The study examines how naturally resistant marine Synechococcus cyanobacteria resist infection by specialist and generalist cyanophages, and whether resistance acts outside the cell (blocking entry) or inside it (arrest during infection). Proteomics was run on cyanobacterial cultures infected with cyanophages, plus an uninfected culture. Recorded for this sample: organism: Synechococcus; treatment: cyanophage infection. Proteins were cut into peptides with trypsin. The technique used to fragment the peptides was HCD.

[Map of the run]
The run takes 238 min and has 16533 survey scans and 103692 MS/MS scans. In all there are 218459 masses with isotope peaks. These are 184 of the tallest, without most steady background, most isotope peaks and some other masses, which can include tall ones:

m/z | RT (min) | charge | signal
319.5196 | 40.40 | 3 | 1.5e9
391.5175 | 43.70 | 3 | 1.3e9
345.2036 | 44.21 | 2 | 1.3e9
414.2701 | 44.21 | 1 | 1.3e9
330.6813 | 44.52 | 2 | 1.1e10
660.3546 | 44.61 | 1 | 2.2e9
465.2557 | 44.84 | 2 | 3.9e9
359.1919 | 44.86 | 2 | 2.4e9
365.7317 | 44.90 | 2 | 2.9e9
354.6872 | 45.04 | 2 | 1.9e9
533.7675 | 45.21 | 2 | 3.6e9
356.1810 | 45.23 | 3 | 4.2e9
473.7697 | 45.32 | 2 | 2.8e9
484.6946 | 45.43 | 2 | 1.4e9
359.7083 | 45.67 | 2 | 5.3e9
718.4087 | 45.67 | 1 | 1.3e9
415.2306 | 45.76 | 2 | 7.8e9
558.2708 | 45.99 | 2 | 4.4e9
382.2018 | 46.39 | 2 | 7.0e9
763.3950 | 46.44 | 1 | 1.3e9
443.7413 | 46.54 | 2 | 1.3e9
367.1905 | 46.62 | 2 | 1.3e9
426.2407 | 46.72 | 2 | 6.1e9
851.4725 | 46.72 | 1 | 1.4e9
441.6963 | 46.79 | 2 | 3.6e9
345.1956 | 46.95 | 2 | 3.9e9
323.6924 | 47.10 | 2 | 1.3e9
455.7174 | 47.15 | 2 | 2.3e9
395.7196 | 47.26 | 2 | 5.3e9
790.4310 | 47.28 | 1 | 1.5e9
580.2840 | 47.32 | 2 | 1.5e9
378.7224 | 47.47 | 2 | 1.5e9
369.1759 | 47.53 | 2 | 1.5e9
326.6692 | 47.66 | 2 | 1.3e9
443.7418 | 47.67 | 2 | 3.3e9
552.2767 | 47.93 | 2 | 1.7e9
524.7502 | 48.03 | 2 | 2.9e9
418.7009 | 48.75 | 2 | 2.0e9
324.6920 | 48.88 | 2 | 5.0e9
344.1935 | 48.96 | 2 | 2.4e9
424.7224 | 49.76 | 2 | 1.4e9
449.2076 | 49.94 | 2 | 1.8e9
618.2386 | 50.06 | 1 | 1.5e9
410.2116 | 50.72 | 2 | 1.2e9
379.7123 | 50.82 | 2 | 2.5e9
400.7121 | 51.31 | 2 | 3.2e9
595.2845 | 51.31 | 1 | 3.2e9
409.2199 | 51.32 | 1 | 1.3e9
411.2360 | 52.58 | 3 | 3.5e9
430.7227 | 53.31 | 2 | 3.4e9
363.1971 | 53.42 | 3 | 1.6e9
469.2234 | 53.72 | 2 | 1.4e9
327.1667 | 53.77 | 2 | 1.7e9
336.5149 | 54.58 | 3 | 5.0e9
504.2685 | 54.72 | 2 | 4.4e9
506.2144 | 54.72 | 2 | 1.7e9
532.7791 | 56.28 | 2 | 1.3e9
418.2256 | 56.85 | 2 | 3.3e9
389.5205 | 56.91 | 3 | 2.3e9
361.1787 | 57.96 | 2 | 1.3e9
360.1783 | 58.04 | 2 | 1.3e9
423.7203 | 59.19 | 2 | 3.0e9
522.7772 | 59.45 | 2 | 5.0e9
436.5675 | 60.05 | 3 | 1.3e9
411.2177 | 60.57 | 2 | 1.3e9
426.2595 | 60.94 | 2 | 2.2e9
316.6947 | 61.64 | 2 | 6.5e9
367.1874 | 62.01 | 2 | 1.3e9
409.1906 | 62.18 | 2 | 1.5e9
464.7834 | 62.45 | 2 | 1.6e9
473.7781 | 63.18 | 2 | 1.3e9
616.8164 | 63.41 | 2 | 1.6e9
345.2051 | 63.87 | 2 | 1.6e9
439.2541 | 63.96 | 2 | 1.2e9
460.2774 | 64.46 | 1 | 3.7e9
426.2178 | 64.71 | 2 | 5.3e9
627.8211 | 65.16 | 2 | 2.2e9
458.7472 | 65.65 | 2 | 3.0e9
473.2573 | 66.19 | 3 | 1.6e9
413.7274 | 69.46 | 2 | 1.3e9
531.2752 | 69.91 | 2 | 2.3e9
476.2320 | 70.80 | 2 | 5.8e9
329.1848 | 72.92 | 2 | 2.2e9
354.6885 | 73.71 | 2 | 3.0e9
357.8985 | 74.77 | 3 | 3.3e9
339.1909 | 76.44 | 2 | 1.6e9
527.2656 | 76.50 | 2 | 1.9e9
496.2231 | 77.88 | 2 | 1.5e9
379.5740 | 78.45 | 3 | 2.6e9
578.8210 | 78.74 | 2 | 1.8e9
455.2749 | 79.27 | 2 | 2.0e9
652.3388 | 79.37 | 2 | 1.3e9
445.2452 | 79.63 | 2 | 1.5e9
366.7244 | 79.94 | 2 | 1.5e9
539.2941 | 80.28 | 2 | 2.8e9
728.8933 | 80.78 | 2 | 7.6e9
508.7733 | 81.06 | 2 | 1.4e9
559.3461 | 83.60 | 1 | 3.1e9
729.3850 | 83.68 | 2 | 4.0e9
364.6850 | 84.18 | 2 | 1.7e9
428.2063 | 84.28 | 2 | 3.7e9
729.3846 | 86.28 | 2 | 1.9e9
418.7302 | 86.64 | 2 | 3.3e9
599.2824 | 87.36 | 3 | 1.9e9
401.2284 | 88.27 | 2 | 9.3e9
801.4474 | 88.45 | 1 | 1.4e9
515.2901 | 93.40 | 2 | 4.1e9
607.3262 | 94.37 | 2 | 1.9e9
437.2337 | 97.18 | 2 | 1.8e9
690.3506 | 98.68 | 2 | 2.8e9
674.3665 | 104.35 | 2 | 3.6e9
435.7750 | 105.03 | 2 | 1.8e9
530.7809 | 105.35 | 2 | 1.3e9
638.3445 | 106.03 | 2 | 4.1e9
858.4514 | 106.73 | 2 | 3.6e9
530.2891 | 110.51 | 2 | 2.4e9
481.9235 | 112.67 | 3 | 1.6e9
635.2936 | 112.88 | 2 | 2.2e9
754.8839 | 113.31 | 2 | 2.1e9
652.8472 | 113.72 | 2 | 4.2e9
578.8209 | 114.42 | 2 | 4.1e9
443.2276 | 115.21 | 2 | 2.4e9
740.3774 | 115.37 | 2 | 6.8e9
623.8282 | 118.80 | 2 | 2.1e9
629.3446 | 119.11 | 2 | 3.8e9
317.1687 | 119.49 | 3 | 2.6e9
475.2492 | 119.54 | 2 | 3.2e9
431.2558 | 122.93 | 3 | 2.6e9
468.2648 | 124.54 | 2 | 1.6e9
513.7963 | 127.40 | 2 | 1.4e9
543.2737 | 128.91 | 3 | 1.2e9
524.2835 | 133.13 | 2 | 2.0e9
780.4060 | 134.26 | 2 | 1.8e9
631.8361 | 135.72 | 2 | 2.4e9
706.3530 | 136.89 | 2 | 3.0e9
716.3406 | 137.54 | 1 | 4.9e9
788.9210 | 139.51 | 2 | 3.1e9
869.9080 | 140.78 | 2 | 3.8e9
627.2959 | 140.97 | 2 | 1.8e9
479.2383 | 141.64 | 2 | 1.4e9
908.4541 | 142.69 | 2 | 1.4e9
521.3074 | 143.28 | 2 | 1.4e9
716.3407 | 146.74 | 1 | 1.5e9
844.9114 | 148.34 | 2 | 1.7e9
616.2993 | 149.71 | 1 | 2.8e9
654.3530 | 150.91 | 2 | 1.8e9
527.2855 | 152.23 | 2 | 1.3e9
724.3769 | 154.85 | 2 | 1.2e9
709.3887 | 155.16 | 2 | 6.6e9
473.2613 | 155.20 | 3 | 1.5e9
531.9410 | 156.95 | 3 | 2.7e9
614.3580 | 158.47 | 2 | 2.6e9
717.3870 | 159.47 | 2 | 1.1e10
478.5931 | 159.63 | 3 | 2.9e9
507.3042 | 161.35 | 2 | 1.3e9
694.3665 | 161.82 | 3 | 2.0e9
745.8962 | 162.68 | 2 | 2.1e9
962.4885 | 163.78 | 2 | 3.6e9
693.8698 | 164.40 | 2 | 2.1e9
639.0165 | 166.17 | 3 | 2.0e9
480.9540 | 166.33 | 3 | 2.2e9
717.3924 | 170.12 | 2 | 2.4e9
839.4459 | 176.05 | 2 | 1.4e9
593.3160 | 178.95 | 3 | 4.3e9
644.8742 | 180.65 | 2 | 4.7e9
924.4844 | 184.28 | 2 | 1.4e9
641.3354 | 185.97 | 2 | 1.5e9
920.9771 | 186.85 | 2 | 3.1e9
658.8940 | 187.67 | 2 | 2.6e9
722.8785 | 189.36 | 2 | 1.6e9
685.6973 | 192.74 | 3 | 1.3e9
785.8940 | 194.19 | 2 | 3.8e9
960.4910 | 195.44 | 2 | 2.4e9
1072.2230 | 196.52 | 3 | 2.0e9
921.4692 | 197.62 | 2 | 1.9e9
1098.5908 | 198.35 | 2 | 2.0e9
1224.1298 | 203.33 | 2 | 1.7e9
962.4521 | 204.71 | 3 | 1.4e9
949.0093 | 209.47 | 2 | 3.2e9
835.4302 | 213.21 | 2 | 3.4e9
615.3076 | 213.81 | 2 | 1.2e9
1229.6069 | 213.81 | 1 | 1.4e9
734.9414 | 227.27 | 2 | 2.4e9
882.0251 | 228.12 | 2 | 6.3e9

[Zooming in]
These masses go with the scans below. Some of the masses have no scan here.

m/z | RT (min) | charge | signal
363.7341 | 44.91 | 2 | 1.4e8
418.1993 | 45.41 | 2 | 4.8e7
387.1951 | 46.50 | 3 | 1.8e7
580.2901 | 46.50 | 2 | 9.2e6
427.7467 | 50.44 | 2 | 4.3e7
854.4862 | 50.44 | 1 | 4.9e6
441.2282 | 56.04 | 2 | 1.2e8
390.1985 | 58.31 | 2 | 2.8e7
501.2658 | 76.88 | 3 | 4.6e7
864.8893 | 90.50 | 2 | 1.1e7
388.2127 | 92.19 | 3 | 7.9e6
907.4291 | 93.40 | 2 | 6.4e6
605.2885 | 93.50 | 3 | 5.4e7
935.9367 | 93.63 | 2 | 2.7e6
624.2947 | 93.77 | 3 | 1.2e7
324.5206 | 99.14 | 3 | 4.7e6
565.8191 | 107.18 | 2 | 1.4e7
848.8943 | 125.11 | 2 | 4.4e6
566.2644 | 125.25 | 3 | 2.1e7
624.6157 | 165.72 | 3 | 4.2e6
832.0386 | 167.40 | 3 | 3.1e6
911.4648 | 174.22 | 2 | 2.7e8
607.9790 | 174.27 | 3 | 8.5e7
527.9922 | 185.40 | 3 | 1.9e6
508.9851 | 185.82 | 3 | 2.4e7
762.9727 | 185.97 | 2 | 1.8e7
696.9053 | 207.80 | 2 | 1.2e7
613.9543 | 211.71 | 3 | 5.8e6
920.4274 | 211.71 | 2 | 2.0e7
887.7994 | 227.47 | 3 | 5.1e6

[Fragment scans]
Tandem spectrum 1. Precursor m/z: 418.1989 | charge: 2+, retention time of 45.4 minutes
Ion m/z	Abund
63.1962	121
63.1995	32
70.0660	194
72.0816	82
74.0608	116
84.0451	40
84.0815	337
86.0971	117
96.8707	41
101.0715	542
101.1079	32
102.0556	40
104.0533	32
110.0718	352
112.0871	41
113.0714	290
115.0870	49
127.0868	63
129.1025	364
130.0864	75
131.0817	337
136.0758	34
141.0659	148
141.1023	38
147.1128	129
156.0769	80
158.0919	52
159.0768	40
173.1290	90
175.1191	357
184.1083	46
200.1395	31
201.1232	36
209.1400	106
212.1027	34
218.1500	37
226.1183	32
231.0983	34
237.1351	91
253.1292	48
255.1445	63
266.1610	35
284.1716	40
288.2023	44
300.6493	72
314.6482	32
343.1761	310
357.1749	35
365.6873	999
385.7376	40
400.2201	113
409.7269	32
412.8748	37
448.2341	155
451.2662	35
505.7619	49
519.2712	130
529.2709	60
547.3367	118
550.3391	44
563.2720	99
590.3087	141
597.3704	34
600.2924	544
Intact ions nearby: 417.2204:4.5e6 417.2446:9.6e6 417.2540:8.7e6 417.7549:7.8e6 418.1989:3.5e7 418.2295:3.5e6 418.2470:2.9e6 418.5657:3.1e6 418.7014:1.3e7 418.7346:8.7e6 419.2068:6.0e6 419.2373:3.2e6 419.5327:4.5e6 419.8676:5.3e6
Peak annotations: nothing assigned
Top hit: unassigned

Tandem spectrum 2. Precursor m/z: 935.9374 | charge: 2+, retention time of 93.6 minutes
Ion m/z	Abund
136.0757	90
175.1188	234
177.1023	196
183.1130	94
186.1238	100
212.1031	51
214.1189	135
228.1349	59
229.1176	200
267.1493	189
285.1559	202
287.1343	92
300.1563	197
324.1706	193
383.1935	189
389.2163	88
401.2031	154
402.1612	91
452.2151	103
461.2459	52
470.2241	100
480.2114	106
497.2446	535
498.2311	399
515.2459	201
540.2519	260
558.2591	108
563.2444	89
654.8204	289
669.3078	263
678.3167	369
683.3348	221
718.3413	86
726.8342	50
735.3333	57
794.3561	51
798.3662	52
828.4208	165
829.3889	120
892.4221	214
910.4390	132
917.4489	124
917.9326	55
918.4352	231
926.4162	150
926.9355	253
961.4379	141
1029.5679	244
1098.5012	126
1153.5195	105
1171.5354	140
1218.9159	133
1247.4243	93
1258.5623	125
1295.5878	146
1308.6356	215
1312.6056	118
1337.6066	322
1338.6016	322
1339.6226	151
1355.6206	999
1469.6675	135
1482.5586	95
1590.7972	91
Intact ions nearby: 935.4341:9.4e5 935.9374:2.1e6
Peak annotations:
  175.1188 y1 +R
  461.2459 y5
  718.3413 y7 +QE
  961.4379 y9 +QD
  1098.5012 y10 +H
  1308.6356 y12 +PI
  654.8204 y12++
  829.3889 y15++ +AYD
  214.1189 b2 +[+57.0215]-GV
  285.1559 b3 +A
  563.2444 b5 +YD
  910.4390 b8 +PIH
  1153.5195 b10 +QD
  267.1493 b3-H2O
  892.4221 b8-H2O
  186.1238 a2
  926.9355 p-H2O++
  287.1343 internal ATGG
  136.0757 Imm-Y
Top hit: [+57.0215]-GVAYDPIHQDQEATGGR (prob. 60%)

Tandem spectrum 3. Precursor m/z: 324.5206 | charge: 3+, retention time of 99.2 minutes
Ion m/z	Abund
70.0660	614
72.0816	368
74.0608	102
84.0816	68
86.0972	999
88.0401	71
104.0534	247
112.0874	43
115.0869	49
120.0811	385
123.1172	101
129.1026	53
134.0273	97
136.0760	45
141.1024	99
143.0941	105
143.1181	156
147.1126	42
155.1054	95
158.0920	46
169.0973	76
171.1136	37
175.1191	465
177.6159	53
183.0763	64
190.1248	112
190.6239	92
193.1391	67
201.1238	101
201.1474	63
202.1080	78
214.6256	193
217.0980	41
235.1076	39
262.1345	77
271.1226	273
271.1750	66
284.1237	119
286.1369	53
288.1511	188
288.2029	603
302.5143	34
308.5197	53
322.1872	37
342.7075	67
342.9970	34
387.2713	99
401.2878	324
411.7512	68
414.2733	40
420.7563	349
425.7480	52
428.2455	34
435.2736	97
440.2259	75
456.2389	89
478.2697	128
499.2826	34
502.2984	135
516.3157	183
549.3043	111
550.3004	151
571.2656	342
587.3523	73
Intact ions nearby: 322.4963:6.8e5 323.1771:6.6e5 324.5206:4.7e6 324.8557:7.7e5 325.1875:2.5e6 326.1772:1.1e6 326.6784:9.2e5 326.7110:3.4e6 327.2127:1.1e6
Peak annotations:
  175.1191 y1 +R
  288.2029 y2 +I
  401.2878 y3 +L
  201.1474 y3++
  516.3157 y4 +D
  587.3523 y5 +A
  342.7075 y6++ +P
  420.7563 y7++ +R
  288.1511 b2 +MR
  456.2389 b4 +PA
  571.2656 b5 +D
  286.1369 b5++
  158.0920 y1-NH3
  271.1750 y2-NH3
  411.7512 y7-H2O++
  271.1226 b2-NH3
  428.2455 a4
  141.1024 internal PA-CO
  169.0973 internal PA
  284.1237 internal PAD
  440.2259 internal RPAD
  70.0660 Imm-P
  86.0972 Imm-L/I
  88.0401 Imm-D
  104.0534 Imm-M
  112.0874 Imm-R-NH3
Top hit: MRPADLIR (prob. 99%)

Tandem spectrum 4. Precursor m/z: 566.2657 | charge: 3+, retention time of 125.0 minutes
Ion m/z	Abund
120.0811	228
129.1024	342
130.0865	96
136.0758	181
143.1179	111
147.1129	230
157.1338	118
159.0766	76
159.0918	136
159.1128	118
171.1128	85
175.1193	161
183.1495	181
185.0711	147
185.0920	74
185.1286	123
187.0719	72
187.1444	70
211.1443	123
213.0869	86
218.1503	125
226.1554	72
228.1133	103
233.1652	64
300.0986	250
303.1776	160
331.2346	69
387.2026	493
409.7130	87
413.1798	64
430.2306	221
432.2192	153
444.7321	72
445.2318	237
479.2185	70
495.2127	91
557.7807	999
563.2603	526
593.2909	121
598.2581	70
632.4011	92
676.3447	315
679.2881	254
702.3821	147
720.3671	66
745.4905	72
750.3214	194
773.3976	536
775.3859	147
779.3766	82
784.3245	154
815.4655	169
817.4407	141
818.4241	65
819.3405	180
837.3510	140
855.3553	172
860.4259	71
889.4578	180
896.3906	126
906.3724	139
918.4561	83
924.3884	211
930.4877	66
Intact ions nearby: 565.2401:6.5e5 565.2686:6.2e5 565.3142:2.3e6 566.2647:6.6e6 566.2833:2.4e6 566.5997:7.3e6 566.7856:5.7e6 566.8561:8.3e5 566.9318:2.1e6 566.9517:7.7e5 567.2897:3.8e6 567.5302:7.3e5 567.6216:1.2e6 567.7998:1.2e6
Peak annotations:
  175.1193 y1 +R
  303.1776 y2 +Q
  432.2192 y3 +E
  563.2603 y4 +M
  676.3447 y5 +L
  773.3976 y6 +P
  387.2026 y6++
  860.4259 y7 +S
  679.2881 b5
  750.3214 b6 +A
  837.3510 b7 +S
  924.3884 b8 +S
  819.3405 b7-H2O
  906.3724 b8-H2O
  896.3906 a8
  120.0811 Imm-F
Top hit: MRFEDASSPLMEQR (prob. 99%)

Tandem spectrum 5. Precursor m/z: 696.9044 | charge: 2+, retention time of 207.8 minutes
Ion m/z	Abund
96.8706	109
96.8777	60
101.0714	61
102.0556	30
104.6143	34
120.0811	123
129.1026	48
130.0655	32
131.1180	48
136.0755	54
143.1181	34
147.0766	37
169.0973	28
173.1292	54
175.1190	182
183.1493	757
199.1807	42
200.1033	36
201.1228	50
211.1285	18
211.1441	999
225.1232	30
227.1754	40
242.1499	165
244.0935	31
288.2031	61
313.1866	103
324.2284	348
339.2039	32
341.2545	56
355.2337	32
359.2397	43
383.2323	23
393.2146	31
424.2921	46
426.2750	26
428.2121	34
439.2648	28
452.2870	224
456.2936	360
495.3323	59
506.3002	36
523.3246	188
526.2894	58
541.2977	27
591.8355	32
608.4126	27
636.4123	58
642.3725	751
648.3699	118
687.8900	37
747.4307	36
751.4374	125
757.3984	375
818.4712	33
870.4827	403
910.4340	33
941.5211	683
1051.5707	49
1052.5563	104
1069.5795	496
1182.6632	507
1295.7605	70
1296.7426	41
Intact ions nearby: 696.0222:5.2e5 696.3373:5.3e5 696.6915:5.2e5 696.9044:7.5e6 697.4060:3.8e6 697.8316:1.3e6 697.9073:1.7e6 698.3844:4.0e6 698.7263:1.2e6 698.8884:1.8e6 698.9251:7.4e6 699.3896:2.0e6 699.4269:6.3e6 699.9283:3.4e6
Peak annotations:
  175.1190 y1 +R
  288.2031 y2 +I
  359.2397 y3 +A
  456.2936 y4 +P
  642.3725 y5 +W
  757.3984 y6 +D
  870.4827 y7 +L
  941.5211 y8 +A
  1069.5795 y9 +Q
  1182.6632 y10 +L
  591.8355 y10++
  211.1441 b2 +PL
  324.2284 b3 +L
  452.2870 b4 +Q
  523.3246 b5 +A
  636.4123 b6 +L
  751.4374 b7 +D
  439.2648 y4-NH3
  1051.5707 y9-H2O
  1052.5563 y9-NH3
  526.2894 y9-H2O++
  506.3002 b5-NH3
  183.1493 a2
  424.2921 a4
  495.3323 a5
  608.4126 a6
  169.0973 internal PA
  199.1807 internal LL-CO
  200.1033 internal QA
  227.1754 internal LL
  242.1499 internal LQ
  313.1866 internal LQA
  355.2337 internal LLQ
  428.2121 internal QALD
  101.0714 Imm-Q
Top hit: PLLQALDWPAIR (prob. 99%)

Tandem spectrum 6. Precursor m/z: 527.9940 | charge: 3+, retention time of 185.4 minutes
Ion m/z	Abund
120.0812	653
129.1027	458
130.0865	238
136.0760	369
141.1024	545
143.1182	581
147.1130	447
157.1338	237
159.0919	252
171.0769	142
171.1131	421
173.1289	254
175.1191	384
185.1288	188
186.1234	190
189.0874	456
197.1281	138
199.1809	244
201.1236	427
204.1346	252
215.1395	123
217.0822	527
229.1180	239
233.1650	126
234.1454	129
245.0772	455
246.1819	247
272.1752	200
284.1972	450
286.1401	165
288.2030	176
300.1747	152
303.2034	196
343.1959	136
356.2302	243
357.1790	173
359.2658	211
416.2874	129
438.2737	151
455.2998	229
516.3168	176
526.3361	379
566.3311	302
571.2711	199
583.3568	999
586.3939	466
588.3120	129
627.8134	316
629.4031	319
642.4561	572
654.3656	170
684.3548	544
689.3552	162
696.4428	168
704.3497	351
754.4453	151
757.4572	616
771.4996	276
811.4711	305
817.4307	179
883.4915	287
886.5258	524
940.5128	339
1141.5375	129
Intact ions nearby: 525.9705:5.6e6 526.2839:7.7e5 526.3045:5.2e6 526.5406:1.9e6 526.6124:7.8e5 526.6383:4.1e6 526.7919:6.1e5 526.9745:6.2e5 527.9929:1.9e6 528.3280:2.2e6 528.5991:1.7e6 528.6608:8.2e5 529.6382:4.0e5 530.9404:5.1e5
Peak annotations:
  147.1130 y1 +K
  246.1819 y2 +V
  359.2658 y3 +L
  642.4561 y6 +LGL
  771.4996 y7 +E
  886.5258 y8 +D
  186.1234 b1 +[+57.0215]-K
  356.2302 b3 +AV
  455.2998 b4 +V
  526.3361 b5 +A
  583.3568 b6 +G
  696.4428 b7 +L
  811.4711 b8 +D
  940.5128 b9 +E
  129.1027 y1-H2O
  130.0865 y1-NH3
  438.2737 b4-NH3
  566.3311 b6-NH3
  284.1972 internal LGL
  286.1401 internal GLD
  357.1790 internal AGLD
Top hit: [+57.0215]-KAVVAGLDELGLLVK (prob. 45%) / K[+57.0215]AVVAGLDELGLLVK (prob. 40%)
The fragments leave the site open.

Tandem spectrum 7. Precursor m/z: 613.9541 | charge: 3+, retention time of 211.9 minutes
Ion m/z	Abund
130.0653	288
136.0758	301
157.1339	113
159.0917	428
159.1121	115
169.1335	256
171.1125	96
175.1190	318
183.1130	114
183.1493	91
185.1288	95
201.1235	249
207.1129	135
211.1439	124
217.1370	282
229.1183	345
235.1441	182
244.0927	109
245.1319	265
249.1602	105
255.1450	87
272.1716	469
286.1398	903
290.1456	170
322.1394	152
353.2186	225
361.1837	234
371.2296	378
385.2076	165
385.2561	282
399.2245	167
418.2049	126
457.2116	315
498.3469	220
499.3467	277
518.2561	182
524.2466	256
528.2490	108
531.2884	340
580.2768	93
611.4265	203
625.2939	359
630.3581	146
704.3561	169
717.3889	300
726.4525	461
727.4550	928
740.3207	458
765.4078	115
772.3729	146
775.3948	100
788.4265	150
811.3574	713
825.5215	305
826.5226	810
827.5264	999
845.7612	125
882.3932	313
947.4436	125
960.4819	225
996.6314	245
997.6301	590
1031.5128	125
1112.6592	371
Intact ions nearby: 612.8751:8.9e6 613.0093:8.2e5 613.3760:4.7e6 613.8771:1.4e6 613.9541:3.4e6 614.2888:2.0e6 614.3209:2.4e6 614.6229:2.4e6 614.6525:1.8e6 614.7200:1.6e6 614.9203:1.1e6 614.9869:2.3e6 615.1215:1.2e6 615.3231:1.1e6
Peak annotations:
  175.1190 y1 +R
  361.1837 y3 +GE
  524.2466 y4 +Y
  625.2939 y5 +T
  740.3207 y6 +D
  811.3574 y7 +A
  882.3932 y8 +A
  245.1319 b2 +LM
  772.3729 b7
  217.1370 a2
  322.1394 internal TYG
  457.2116 internal PLMD
  136.0758 Imm-Y
  159.0917 Imm-W
Top hit: LMAPLMDWAADTYGER (prob. 99%)
Looks chimeric with: LDGLVDLIIPR, 2+, precursor 612.37. Ions: b2 229.1183, y2 272.1716, b3 286.1398, y3 385.2561, b4 399.2245, y5 611.4265, y6 726.4525, y7 825.5215

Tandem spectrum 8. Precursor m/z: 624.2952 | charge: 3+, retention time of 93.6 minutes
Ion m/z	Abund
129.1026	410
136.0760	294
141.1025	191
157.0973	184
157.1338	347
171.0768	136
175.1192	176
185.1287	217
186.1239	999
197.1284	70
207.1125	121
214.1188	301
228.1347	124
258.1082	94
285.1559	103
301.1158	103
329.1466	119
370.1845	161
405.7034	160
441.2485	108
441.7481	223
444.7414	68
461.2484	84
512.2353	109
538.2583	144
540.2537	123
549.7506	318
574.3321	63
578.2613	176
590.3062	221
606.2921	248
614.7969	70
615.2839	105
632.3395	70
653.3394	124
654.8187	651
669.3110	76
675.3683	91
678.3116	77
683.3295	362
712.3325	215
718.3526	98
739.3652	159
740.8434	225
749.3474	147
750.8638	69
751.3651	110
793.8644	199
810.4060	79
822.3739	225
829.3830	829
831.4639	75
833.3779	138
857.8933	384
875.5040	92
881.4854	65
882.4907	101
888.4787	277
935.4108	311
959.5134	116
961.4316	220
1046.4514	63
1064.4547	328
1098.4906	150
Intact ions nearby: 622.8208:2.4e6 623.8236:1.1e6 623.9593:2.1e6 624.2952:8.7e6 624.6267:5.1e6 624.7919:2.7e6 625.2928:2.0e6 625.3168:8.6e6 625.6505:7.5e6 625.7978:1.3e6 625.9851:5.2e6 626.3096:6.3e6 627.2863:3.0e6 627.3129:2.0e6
Peak annotations:
  175.1192 y1 +R
  461.2484 y5
  718.3526 y7 +QE
  833.3779 y8 +D
  961.4316 y9 +Q
  1098.4906 y10 +H
  549.7506 y10++
  606.2921 y11++ +I
  654.8187 y12++ +P
  712.3325 y13++ +D
  793.8644 y14++ +Y
  829.3830 y15++ +A
  214.1188 b2 +[+57.0215]-GV
  285.1559 b3 +A
  186.1239 a2
  258.1082 internal QE
  329.1466 internal QEA
  136.0760 Imm-Y
Top hit: [+57.0215]-GVAYDPIHQDQEATGGR (prob. 45%) / GVAYD[+57.0215]PIHQDQEATGGR (prob. 10%)
The fragments leave the site open.

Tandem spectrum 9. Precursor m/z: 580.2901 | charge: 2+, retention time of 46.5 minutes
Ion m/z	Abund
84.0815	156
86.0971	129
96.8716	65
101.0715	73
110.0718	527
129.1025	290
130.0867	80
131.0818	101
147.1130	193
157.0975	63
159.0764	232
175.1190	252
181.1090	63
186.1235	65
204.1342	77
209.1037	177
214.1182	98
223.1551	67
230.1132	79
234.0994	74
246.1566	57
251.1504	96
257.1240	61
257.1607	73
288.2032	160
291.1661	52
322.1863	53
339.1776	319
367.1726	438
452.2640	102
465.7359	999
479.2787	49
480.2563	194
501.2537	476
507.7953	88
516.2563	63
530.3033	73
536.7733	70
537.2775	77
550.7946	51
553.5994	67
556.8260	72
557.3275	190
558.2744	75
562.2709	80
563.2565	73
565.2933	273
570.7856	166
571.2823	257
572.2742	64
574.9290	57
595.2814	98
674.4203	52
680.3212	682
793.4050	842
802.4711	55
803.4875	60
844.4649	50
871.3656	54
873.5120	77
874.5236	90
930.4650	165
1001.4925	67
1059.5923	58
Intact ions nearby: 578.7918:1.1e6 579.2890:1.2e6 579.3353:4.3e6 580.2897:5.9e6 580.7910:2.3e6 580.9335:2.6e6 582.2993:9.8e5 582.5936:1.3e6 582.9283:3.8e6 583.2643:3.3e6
Peak annotations:
  175.1190 y1 +R
  565.2933 y5
  680.3212 y6 +D
  793.4050 y7 +L
  930.4650 y8 +H
  465.7359 y8++
  1001.4925 y9 +A
  501.2537 y9++
  536.7733 y10++ +A
  159.0764 b2 +SA
  230.1132 b3 +A
  367.1726 b4 +H
  480.2563 b5 +L
  595.2814 b6 +D
  131.0818 a2
  339.1776 a4
  452.2640 a5
  571.2823 p-H2O++
  181.1090 internal AH-CO
  209.1037 internal AH
  223.1551 internal HL-CO
  251.1504 internal HL
  322.1863 internal AHL
  86.0971 Imm-L/I
  110.0718 Imm-H
  537.2775 y10++ isotope
Top hit: SAAHLDSTTTR (prob. 99%)

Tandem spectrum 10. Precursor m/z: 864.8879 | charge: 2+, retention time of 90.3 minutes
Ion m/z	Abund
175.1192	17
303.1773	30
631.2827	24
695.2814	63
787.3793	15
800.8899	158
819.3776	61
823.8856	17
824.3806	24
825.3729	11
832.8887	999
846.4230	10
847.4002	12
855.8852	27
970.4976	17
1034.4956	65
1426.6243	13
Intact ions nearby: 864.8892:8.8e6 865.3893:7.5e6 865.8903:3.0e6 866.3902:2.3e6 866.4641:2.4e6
Peak annotations:
  175.1192 y1 +R
  303.1773 y2 +Q
  1034.4956 y9
  695.2814 b5
  970.4976 y9-CH4SO
  631.2827 b5-CH4SO
  832.8887 p-CH4SO++
  855.8852 p-H2O++
Top hit: M[+15.9949]RFEDASSPLM[+15.9949]EQR (prob. 60%)

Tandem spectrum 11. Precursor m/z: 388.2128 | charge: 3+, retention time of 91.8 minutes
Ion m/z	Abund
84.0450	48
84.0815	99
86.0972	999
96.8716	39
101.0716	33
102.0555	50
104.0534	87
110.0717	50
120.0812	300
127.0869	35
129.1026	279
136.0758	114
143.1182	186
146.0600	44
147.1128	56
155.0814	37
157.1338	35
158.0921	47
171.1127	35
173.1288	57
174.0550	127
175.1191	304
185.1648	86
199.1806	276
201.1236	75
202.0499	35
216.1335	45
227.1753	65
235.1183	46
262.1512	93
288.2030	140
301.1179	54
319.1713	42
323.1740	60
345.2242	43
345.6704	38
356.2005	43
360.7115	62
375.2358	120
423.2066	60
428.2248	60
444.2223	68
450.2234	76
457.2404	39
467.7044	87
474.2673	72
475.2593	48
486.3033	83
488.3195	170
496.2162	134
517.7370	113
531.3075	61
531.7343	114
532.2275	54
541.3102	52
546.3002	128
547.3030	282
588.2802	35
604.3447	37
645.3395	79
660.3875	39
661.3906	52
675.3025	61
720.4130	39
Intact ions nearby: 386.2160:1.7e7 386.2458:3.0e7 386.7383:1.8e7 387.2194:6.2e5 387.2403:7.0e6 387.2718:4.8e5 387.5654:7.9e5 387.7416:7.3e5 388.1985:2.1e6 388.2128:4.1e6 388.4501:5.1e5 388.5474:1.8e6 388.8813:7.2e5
Peak annotations:
  175.1191 y1 +R
  288.2030 y2 +L
  488.3195 y4 +VT
  216.1335 b2 +SK
  457.2404 b5 +GPS
  158.0921 y1-NH3
  84.0815 Imm-K-NH3
  86.0972 Imm-L/I
Top hit: SKGPSW[+31.9898]VTLR (prob. 70%)

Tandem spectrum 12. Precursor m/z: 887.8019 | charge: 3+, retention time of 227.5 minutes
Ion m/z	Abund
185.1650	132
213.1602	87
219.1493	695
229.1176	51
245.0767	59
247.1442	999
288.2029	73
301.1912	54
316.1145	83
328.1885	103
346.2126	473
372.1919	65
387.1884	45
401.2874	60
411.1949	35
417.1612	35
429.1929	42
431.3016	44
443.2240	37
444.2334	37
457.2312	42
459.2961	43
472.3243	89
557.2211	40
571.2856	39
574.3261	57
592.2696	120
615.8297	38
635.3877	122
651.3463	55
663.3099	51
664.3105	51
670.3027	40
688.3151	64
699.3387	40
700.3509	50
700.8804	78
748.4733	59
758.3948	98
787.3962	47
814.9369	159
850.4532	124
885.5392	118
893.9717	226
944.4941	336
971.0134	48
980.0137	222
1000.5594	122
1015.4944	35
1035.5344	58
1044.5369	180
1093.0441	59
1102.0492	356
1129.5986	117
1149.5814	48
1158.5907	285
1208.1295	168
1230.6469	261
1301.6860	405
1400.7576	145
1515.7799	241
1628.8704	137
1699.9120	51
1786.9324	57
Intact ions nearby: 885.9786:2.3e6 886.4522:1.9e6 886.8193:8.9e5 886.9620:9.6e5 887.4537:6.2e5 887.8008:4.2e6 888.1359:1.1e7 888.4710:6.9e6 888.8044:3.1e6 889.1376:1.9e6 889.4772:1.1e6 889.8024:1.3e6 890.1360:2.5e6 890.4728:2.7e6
Peak annotations:
  288.2029 y2 +LR
  401.2874 y3 +L
  472.3243 y4 +A
  635.3877 y5 +Y
  748.4733 y6 +L
  885.5392 y7 +H
  1000.5594 y8 +D
  1129.5986 y9 +E
  1230.6469 y10 +T
  615.8297 y10++
  1301.6860 y11 +A
  651.3463 y11++
  1400.7576 y12 +V
  700.8804 y12++
  1515.7799 y13 +D
  758.3948 y13++
  1628.8704 y14 +L
  814.9369 y14++
  1699.9120 y15 +A
  850.4532 y15++
  1786.9324 y16 +S
  893.9717 y16++
  944.4941 y17++ +T
  980.0137 y18++ +A
  1044.5369 y19++ +E
  1102.0492 y20++ +D
  1158.5907 y21++ +L
  1208.1295 y22++ +V
  247.1442 b2 +FV
  346.2126 b3 +V
  459.2961 b4 +L
  574.3261 b5 +D
  971.0134 y18-H2O++
  1035.5344 y19-H2O++
  1093.0441 y20-H2O++
  1149.5814 y21-H2O++
  219.1493 a2
  431.3016 a4
  185.1650 internal VL-CO
  213.1602 internal VL
  229.1176 internal LD
  245.0767 internal DE
  316.1145 internal DEA
  328.1885 internal VLD
  387.1884 internal SALD
  417.1612 internal DEAT
  457.2312 internal VLDE
Top hit: FVVLDEATSALDVATEDHLYALLR (prob. 99%)

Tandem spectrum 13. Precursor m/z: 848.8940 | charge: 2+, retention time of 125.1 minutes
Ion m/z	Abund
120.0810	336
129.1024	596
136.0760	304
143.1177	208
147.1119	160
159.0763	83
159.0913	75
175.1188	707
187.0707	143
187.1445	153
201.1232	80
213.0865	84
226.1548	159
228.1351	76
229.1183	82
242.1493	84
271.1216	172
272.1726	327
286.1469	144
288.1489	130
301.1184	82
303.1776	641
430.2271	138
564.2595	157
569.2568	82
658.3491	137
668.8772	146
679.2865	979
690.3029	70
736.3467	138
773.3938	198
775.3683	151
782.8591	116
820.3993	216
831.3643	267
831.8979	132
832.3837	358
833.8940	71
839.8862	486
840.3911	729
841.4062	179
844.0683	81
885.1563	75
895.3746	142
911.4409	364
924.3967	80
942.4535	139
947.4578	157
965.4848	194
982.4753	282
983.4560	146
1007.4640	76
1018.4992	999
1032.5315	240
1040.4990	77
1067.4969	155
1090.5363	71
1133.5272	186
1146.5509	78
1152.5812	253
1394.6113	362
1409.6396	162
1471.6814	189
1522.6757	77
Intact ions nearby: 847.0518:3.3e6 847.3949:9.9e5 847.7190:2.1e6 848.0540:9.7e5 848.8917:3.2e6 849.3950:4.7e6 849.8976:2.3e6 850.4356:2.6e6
The same neutral mass as scan 4, at another charge and at about the same time. Recurring here: scan 4's b5, b8, y1, y2 and y6.
Peak annotations:
  175.1188 y1 +R
  303.1776 y2 +Q
  773.3938 y6
  947.4578 y8 +SS
  1018.4992 y9 +A
  1133.5272 y10 +D
  1409.6396 y12 +FE
  288.1489 b2 +MR
  564.2595 b4 +FE
  679.2865 b5 +D
  924.3967 b8 +ASS
  1394.6113 b12
  1522.6757 b13 +Q
  271.1216 b2-NH3
  839.8862 p-H2O++
  159.0763 internal AS
  187.0707 internal DA
  120.0810 Imm-F
  840.3911 p-H2O++ isotope
Top hit: MRFEDASSPLMEQR (prob. 99%)

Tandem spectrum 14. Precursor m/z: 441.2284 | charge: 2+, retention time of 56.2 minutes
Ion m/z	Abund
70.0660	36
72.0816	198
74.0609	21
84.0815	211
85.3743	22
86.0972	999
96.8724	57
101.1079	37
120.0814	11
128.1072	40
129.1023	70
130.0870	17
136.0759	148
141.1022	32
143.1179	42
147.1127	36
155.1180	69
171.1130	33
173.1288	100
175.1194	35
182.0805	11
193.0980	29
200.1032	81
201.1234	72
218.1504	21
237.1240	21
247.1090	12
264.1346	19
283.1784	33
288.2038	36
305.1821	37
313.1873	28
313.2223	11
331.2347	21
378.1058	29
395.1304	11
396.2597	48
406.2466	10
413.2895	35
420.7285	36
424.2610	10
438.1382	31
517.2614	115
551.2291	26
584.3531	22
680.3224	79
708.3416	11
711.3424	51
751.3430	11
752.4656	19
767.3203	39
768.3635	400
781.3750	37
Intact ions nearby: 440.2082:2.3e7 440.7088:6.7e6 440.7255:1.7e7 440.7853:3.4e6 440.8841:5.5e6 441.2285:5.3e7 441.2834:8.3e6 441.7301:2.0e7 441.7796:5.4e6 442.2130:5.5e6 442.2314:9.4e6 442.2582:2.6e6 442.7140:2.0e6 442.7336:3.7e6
Peak annotations:
  147.1127 y1 +K
  305.1821 y3 +GT
  517.2614 y5 +PD
  680.3224 y6 +Y
  781.3750 y7 +T
  201.1234 b2 +VT
  129.1023 y1-H2O
  130.0870 y1-NH3
  173.1288 a2
  70.0660 Imm-P
  72.0816 Imm-V
  74.0609 Imm-T
  84.0815 Imm-K-NH3
  101.1079 Imm-K
  136.0759 Imm-Y
Top hit: VTYPDGTK picked at isotope +1 (prob. 80%)

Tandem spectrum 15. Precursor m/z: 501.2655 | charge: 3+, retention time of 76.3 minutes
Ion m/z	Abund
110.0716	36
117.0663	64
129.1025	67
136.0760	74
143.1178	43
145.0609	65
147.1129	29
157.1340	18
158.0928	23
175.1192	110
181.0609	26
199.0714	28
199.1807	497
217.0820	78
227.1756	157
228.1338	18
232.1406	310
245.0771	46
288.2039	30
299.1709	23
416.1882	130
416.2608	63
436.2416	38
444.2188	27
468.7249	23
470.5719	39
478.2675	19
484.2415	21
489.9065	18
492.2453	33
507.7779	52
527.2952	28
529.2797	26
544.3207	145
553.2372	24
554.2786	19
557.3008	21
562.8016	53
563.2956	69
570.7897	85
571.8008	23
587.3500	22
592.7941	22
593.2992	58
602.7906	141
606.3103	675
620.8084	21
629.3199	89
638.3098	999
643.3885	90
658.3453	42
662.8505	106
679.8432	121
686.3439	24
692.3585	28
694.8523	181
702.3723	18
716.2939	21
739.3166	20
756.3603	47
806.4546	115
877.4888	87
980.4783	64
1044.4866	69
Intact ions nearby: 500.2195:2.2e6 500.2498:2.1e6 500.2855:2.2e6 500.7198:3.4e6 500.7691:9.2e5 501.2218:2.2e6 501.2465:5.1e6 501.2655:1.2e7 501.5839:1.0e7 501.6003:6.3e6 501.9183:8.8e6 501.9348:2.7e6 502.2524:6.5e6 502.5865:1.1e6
Peak annotations:
  175.1192 y1 +R
  232.1406 y2 +G
  436.2416 y8++
  602.7906 y11++ +GM[+15.9949]E
  638.3098 y12++ +A
  694.8523 y13++ +I
  227.1756 b2 +II
  158.0928 y1-NH3
  492.2453 y9-NH3++
  570.7897 y11-CH4SO++
  606.3103 y12-CH4SO++
  662.8505 y13-CH4SO++
  686.3439 y13-NH3++
  199.1807 a2
  199.0714 internal TD-H2O
  217.0820 internal TD
  484.2415 internal PLTDG
Top hit: IIAGM[+15.9949]EGRPLTDGR (prob. 99%)
Looks chimeric with: GSTDQHAYVQQLR, 3+, precursor 501.58. Ions: b2 145.0609, y2 288.2039, y3 416.2608, y4 544.3207, y5 643.3885, y6 806.4546, y7 877.4888

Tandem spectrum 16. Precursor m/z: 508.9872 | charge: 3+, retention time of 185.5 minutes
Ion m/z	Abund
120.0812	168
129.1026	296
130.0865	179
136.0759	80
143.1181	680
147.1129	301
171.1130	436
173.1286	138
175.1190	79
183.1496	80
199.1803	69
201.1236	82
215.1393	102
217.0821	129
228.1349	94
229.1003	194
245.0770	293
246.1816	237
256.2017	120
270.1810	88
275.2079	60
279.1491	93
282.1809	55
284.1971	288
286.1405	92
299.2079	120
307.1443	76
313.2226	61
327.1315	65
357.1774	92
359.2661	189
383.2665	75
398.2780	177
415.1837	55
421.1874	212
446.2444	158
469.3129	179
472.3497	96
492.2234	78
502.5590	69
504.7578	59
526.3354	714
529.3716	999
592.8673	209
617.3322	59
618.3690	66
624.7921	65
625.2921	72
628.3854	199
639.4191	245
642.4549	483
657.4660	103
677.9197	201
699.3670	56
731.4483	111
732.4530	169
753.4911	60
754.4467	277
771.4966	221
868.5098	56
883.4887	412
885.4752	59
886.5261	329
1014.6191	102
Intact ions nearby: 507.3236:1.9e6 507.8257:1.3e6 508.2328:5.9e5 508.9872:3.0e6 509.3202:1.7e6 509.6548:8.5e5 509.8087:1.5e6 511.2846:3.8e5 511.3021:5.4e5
Peak annotations:
  147.1129 y1 +K
  246.1816 y2 +V
  359.2661 y3 +L
  472.3497 y4 +L
  529.3716 y5 +G
  642.4549 y6 +L
  771.4966 y7 +E
  886.5261 y8 +D
  299.2079 b3 +KAV
  398.2780 b4 +V
  469.3129 b5 +A
  526.3354 b6 +G
  639.4191 b7 +L
  754.4467 b8 +D
  883.4887 b9 +E
  129.1026 y1-H2O
  130.0865 y1-NH3
  753.4911 y7-H2O
  868.5098 y8-H2O
  282.1809 b3-NH3
  143.1181 internal AV-CO
  171.1130 internal AV
  217.0821 internal DE-CO
  228.1349 internal VAG
  245.0770 internal DE
  270.1810 internal AVV
  284.1971 internal LGL
  286.1405 internal GLD
  357.1774 internal AGLD
  383.2665 internal GLLV
  415.1837 internal GLDE
Top hit: KAVVAGLDELGLLVK (prob. 90%)

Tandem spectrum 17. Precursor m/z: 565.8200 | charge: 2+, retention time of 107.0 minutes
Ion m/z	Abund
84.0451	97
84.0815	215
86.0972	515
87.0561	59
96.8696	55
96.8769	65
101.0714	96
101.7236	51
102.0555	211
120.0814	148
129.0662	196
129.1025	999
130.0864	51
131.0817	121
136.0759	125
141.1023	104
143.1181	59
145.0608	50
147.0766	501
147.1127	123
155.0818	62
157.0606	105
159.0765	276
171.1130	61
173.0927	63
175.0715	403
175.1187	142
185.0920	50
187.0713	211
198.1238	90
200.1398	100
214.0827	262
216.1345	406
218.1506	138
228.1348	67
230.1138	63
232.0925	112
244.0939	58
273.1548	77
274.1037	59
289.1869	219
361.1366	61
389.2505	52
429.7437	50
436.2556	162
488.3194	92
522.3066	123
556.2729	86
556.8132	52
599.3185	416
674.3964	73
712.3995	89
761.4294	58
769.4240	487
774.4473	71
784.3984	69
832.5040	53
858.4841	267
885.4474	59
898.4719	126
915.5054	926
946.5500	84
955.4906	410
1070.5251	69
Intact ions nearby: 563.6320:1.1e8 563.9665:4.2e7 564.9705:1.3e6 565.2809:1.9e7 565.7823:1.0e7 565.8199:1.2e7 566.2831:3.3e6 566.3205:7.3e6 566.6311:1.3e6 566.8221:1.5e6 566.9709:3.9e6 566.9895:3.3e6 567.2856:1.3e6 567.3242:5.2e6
Peak annotations:
  175.1187 y1 +R
  389.2505 y3 +TL
  488.3194 y4 +V
  674.3964 y5 +W
  761.4294 y6 +S
  858.4841 y7 +P
  429.7437 y7++
  915.5054 y8 +G
  522.3066 y9++ +K
  216.1345 b2 +SK
  273.1548 b3 +G
  898.4719 y8-NH3
  198.1238 b2-H2O
  556.8132 p-H2O++
  84.0815 Imm-K-NH3
  86.0972 Imm-L/I
Top hit: SKGPSWVTLR (prob. 99%)
Looks chimeric with: SSGEGIYFAAK, 2+, precursor 565.28. Ions: y1 147.1127, b2 175.0715, y2 218.1506, b3 232.0925, y3 289.1869, b4 361.1366, y4 436.2556, y5 599.3185, y6 712.3995, y7 769.4240, y9 955.4906

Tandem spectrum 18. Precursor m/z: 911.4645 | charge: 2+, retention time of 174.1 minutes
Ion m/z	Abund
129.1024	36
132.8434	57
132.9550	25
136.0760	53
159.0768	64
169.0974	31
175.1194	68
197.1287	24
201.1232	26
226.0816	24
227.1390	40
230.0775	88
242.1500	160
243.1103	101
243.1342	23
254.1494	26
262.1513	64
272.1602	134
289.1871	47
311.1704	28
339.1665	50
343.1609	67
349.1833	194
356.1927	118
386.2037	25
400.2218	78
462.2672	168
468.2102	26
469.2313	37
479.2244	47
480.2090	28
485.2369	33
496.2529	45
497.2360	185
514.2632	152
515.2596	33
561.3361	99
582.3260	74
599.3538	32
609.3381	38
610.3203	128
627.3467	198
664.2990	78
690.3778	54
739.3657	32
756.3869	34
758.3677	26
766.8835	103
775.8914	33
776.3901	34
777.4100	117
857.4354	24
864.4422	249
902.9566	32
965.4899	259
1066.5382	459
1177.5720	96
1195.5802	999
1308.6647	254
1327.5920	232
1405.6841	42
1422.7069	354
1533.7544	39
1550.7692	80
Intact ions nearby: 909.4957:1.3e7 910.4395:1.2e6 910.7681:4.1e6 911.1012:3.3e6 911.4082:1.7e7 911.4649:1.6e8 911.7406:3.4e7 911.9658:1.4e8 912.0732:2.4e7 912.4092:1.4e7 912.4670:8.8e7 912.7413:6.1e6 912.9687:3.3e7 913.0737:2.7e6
Peak annotations:
  175.1194 y1 +R
  262.1513 y2 +S
  349.1833 y3 +S
  462.2672 y4 +L
  561.3361 y5 +V
  690.3778 y6 +E
  777.4100 y7 +S
  864.4422 y8 +S
  965.4899 y9 +T
  1066.5382 y10 +T
  1195.5802 y11 +E
  1308.6647 y12 +I
  1422.7069 y13 +N
  1550.7692 y14 +Q
  775.8914 y14++
  159.0768 b2 +SA
  272.1602 b3 +I
  400.2218 b4 +Q
  514.2632 b5 +N
  627.3467 b6 +I
  756.3869 b7 +E
  857.4354 b8 +T
  1177.5720 y11-H2O
  1405.6841 y13-NH3
  766.8835 y14-H2O++
  254.1494 b3-H2O
  496.2529 b5-H2O
  497.2360 b5-NH3
  609.3381 b6-H2O
  610.3203 b6-NH3
  739.3657 b7-NH3
  599.3538 a6
  902.9566 p-NH3++
  201.1232 internal LS
  242.1500 internal IQ
  243.1103 internal QN
  243.1342 internal IE
  356.1927 internal IQN
  485.2369 internal QNIE
  776.3901 y14++ isotope
Top hit: SAIQNIETTSSEVLSSR (prob. 99%)

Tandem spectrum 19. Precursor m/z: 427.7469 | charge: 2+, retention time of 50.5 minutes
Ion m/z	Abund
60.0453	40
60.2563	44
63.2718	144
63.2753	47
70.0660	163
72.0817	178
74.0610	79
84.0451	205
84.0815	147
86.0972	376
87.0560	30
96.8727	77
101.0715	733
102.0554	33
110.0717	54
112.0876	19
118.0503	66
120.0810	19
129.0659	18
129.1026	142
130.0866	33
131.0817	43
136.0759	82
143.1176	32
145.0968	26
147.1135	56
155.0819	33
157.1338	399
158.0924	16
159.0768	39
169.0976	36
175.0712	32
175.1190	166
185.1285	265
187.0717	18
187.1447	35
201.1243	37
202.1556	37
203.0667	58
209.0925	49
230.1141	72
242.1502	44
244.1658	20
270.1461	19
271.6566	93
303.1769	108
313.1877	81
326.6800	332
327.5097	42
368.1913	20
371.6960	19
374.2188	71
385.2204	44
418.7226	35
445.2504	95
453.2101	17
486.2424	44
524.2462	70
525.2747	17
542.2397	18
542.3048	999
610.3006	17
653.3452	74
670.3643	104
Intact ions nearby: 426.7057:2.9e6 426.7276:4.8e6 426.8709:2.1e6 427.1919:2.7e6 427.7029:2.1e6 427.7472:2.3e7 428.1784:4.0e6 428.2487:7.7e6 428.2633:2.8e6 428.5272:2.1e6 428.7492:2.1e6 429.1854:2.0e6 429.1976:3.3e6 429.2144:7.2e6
Peak annotations:
  175.1190 y1 +R
  303.1769 y3 +GA
  374.2188 y4 +A
  445.2504 y5 +A
  542.3048 y6 +P
  271.6566 y6++
  670.3643 y7 +Q
  185.1285 b2 +AL
  313.1877 b3 +Q
  158.0924 y1-NH3
  525.2747 y6-NH3
  157.1338 a2
  129.0659 internal AG
  169.0976 internal PA
  242.1502 internal LQ
  368.1913 internal QPAA
  70.0660 Imm-P
  84.0451 Imm-Q-NH3
  86.0972 Imm-L/I
  101.0715 Imm-Q
  112.0876 Imm-R-NH3
Top hit: ALQPAAGAR (prob. 99%)

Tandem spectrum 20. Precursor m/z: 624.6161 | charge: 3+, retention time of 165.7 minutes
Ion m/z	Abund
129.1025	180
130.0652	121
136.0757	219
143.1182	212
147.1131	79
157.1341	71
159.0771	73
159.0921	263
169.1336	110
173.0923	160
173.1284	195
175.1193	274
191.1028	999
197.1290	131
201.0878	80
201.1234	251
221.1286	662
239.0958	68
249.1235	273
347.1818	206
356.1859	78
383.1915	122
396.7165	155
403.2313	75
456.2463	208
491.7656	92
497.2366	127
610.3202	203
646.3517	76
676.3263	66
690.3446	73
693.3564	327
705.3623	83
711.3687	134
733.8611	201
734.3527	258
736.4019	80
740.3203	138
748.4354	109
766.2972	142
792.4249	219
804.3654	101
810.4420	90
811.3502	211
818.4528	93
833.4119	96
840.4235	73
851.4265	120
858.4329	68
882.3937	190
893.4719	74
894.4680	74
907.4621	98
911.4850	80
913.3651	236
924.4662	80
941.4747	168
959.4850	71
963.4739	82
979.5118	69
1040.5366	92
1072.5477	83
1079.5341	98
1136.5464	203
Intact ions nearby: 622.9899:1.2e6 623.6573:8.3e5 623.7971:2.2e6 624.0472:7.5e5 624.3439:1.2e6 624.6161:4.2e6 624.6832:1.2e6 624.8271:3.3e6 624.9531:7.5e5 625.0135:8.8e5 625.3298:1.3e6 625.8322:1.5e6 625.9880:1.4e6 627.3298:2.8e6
Compared with scan 7, the neutral mass is about 31.99 Da heavier. The peaks in common include scan 7's y1, y6, y7 and y8. Shifted by that mass: that scan's b7 to 804.3654.
Peak annotations:
  175.1193 y1 +R
  740.3203 y6
  811.3502 y7 +A
  882.3937 y8 +A
  804.3654 b7
  197.1290 b2-CH4SO
  136.0757 Imm-Y
  159.0921 Imm-W
Top hit: LM[+15.9949]APLM[+15.9949]DWAADTYGER (prob. 90%)
Looks chimeric with: DTDRDYFLSAEEAKDYGLIDR, 4+, precursor 623.80. Ions: y3 403.2313, y6 736.4019, b6 766.2972, y7 851.4265, b7 913.3651

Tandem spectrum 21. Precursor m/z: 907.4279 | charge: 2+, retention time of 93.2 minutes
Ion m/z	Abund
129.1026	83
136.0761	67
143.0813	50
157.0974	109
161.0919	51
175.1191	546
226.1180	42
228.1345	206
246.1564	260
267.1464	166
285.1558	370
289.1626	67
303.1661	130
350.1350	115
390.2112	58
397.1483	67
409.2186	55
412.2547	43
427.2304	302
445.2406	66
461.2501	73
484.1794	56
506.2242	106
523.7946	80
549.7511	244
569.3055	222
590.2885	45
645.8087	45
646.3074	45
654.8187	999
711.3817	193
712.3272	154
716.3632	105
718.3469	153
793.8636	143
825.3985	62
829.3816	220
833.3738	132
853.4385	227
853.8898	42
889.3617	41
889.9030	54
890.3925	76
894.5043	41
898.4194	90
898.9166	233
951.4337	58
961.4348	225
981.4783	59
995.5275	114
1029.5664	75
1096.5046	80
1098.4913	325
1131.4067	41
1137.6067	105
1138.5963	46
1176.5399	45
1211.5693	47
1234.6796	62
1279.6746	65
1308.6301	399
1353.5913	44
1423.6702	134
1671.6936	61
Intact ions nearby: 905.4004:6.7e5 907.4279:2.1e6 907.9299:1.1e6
Peak annotations:
  175.1191 y1 +R
  289.1626 y3 +GG
  390.2112 y4 +T
  461.2501 y5 +A
  590.2885 y6 +E
  718.3469 y7 +Q
  833.3738 y8 +D
  961.4348 y9 +Q
  1098.4913 y10 +H
  549.7511 y10++
  1211.5693 y11 +I
  1308.6301 y12 +P
  654.8187 y12++
  1423.6702 y13 +D
  712.3272 y13++
  793.8636 y14++ +Y
  829.3816 y15++ +A
  157.0974 b2 +GV
  228.1345 b3 +A
  506.2242 b5 +YD
  716.3632 b7 +PI
  981.4783 b9 +HQ
  1096.5046 b10 +D
  645.8087 y12-H2O++
  646.3074 y12-NH3++
  129.1026 a2
  898.4194 p-H2O++
  898.9166 p-NH3++
  350.1350 internal AYD
  136.0761 Imm-Y
Top hit: GVAYDPIHQDQEATGGR (prob. 99%)

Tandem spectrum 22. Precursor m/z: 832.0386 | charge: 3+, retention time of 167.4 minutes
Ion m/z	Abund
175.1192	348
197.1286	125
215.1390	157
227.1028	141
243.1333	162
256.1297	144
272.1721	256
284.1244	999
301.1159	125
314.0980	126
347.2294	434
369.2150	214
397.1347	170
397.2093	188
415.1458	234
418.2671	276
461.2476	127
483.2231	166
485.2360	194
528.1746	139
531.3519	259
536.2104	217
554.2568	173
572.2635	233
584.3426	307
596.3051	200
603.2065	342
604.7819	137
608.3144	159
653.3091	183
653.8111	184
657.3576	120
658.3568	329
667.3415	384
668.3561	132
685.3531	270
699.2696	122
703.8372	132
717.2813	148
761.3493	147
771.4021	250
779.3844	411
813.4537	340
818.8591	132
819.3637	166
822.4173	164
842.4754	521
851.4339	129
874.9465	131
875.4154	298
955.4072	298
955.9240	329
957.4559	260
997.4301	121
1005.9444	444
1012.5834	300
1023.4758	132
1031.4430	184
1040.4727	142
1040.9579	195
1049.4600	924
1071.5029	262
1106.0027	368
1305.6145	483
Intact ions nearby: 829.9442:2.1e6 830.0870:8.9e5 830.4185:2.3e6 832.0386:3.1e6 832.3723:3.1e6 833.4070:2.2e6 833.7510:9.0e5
Peak annotations:
  175.1192 y1 +R
  461.2476 y4 +SQA
  608.3144 y5 +F
  957.4559 y7 +WY
  1071.5029 y8 +N
  604.7819 y9++ +H
  1305.6145 y10 +P
  653.3091 y10++
  703.8372 y11++ +T
  761.3493 y12++ +D
  818.8591 y13++ +D
  1005.9444 y16++ +TC[+57.0215]L
  1049.4600 y17++ +S
  1106.0027 y18++ +L
  284.1244 b3 +GPE
  397.2093 b4 +L
  997.4301 y16-NH3++
  256.1297 a3
  369.2150 a4
  215.1390 internal EL-CO
  227.1028 internal PE
  243.1333 internal EL
  653.8111 y10++ isotope
  819.3637 y13++ isotope
Top hit: GPELSTC[+57.0215]LDDTPHNWYFSQAR (prob. 90%)

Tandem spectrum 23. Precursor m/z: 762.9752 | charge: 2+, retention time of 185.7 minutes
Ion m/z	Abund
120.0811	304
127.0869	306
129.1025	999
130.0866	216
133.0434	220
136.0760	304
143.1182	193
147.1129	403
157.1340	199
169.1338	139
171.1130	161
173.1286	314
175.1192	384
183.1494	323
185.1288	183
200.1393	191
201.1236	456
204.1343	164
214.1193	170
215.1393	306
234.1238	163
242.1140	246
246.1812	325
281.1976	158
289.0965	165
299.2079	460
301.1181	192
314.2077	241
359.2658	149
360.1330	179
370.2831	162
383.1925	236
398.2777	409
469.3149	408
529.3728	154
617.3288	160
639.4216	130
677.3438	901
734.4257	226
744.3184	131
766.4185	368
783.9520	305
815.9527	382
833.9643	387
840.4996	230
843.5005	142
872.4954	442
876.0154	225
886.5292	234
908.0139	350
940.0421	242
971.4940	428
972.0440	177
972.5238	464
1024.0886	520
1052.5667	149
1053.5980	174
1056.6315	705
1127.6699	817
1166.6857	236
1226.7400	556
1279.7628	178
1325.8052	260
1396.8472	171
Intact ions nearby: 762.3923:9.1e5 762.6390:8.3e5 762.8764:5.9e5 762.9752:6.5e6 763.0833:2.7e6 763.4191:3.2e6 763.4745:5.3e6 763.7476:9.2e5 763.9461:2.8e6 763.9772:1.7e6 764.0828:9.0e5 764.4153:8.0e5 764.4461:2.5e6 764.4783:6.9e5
Same neutral mass as scan 16, in a different charge state and at about the same time. Shared peaks include that scan's b4, b5, b7, y1, y2, y3, y5 and y8.
Peak annotations:
  147.1129 y1 +K
  246.1812 y2 +V
  359.2658 y3 +L
  529.3728 y5 +GL
  886.5292 y8 +DEL
  1056.6315 y10 +GL
  1127.6699 y11 +A
  1226.7400 y12 +V
  1325.8052 y13 +V
  1396.8472 y14 +A
  200.1393 b2 +KA
  299.2079 b3 +V
  398.2777 b4 +V
  469.3149 b5 +A
  639.4216 b7 +GL
  1053.5980 b11
  1166.6857 b12 +L
  1279.7628 b13 +L
  129.1025 y1-H2O
  130.0866 y1-NH3
  281.1976 b3-H2O
  370.2831 a4
Top hit: KAVVAGLDELGLLVK (prob. 99%)

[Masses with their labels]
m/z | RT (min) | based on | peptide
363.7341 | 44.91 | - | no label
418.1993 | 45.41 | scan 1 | no label
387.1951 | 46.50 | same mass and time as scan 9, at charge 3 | SAAHLDSTTTR
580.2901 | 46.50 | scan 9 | SAAHLDSTTTR
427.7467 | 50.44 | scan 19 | ALQPAAGAR
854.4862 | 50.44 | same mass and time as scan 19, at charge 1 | ALQPAAGAR
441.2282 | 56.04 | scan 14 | VTYPDGTK picked at isotope +1 (uncertain)
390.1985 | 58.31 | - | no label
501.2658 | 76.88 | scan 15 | IIAGM[+15.9949]EGRPLTDGR
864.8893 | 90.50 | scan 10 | M[+15.9949]RFEDASSPLM[+15.9949]EQR (uncertain)
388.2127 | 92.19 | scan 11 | SKGPSW[+31.9898]VTLR (uncertain)
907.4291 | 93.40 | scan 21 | GVAYDPIHQDQEATGGR
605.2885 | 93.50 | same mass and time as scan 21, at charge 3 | GVAYDPIHQDQEATGGR
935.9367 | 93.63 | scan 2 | [+57.0215]-GVAYDPIHQDQEATGGR (uncertain)
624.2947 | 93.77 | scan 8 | [+57.0215]-GVAYDPIHQDQEATGGR (only a guess)
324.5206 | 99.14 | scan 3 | MRPADLIR
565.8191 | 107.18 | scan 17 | SKGPSWVTLR
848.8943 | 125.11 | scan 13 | MRFEDASSPLMEQR
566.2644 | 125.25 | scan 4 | MRFEDASSPLMEQR
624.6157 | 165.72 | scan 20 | LM[+15.9949]APLM[+15.9949]DWAADTYGER
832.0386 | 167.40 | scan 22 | GPELSTC[+57.0215]LDDTPHNWYFSQAR
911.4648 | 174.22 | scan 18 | SAIQNIETTSSEVLSSR
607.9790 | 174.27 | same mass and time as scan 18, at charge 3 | SAIQNIETTSSEVLSSR
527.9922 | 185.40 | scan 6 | [+57.0215]-KAVVAGLDELGLLVK (site uncertain)
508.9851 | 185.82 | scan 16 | KAVVAGLDELGLLVK
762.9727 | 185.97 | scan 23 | KAVVAGLDELGLLVK
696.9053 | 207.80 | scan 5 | PLLQALDWPAIR
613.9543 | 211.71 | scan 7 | LMAPLMDWAADTYGER
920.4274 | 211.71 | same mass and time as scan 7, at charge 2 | LMAPLMDWAADTYGER
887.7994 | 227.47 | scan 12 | FVVLDEATSALDVATEDHLYALLR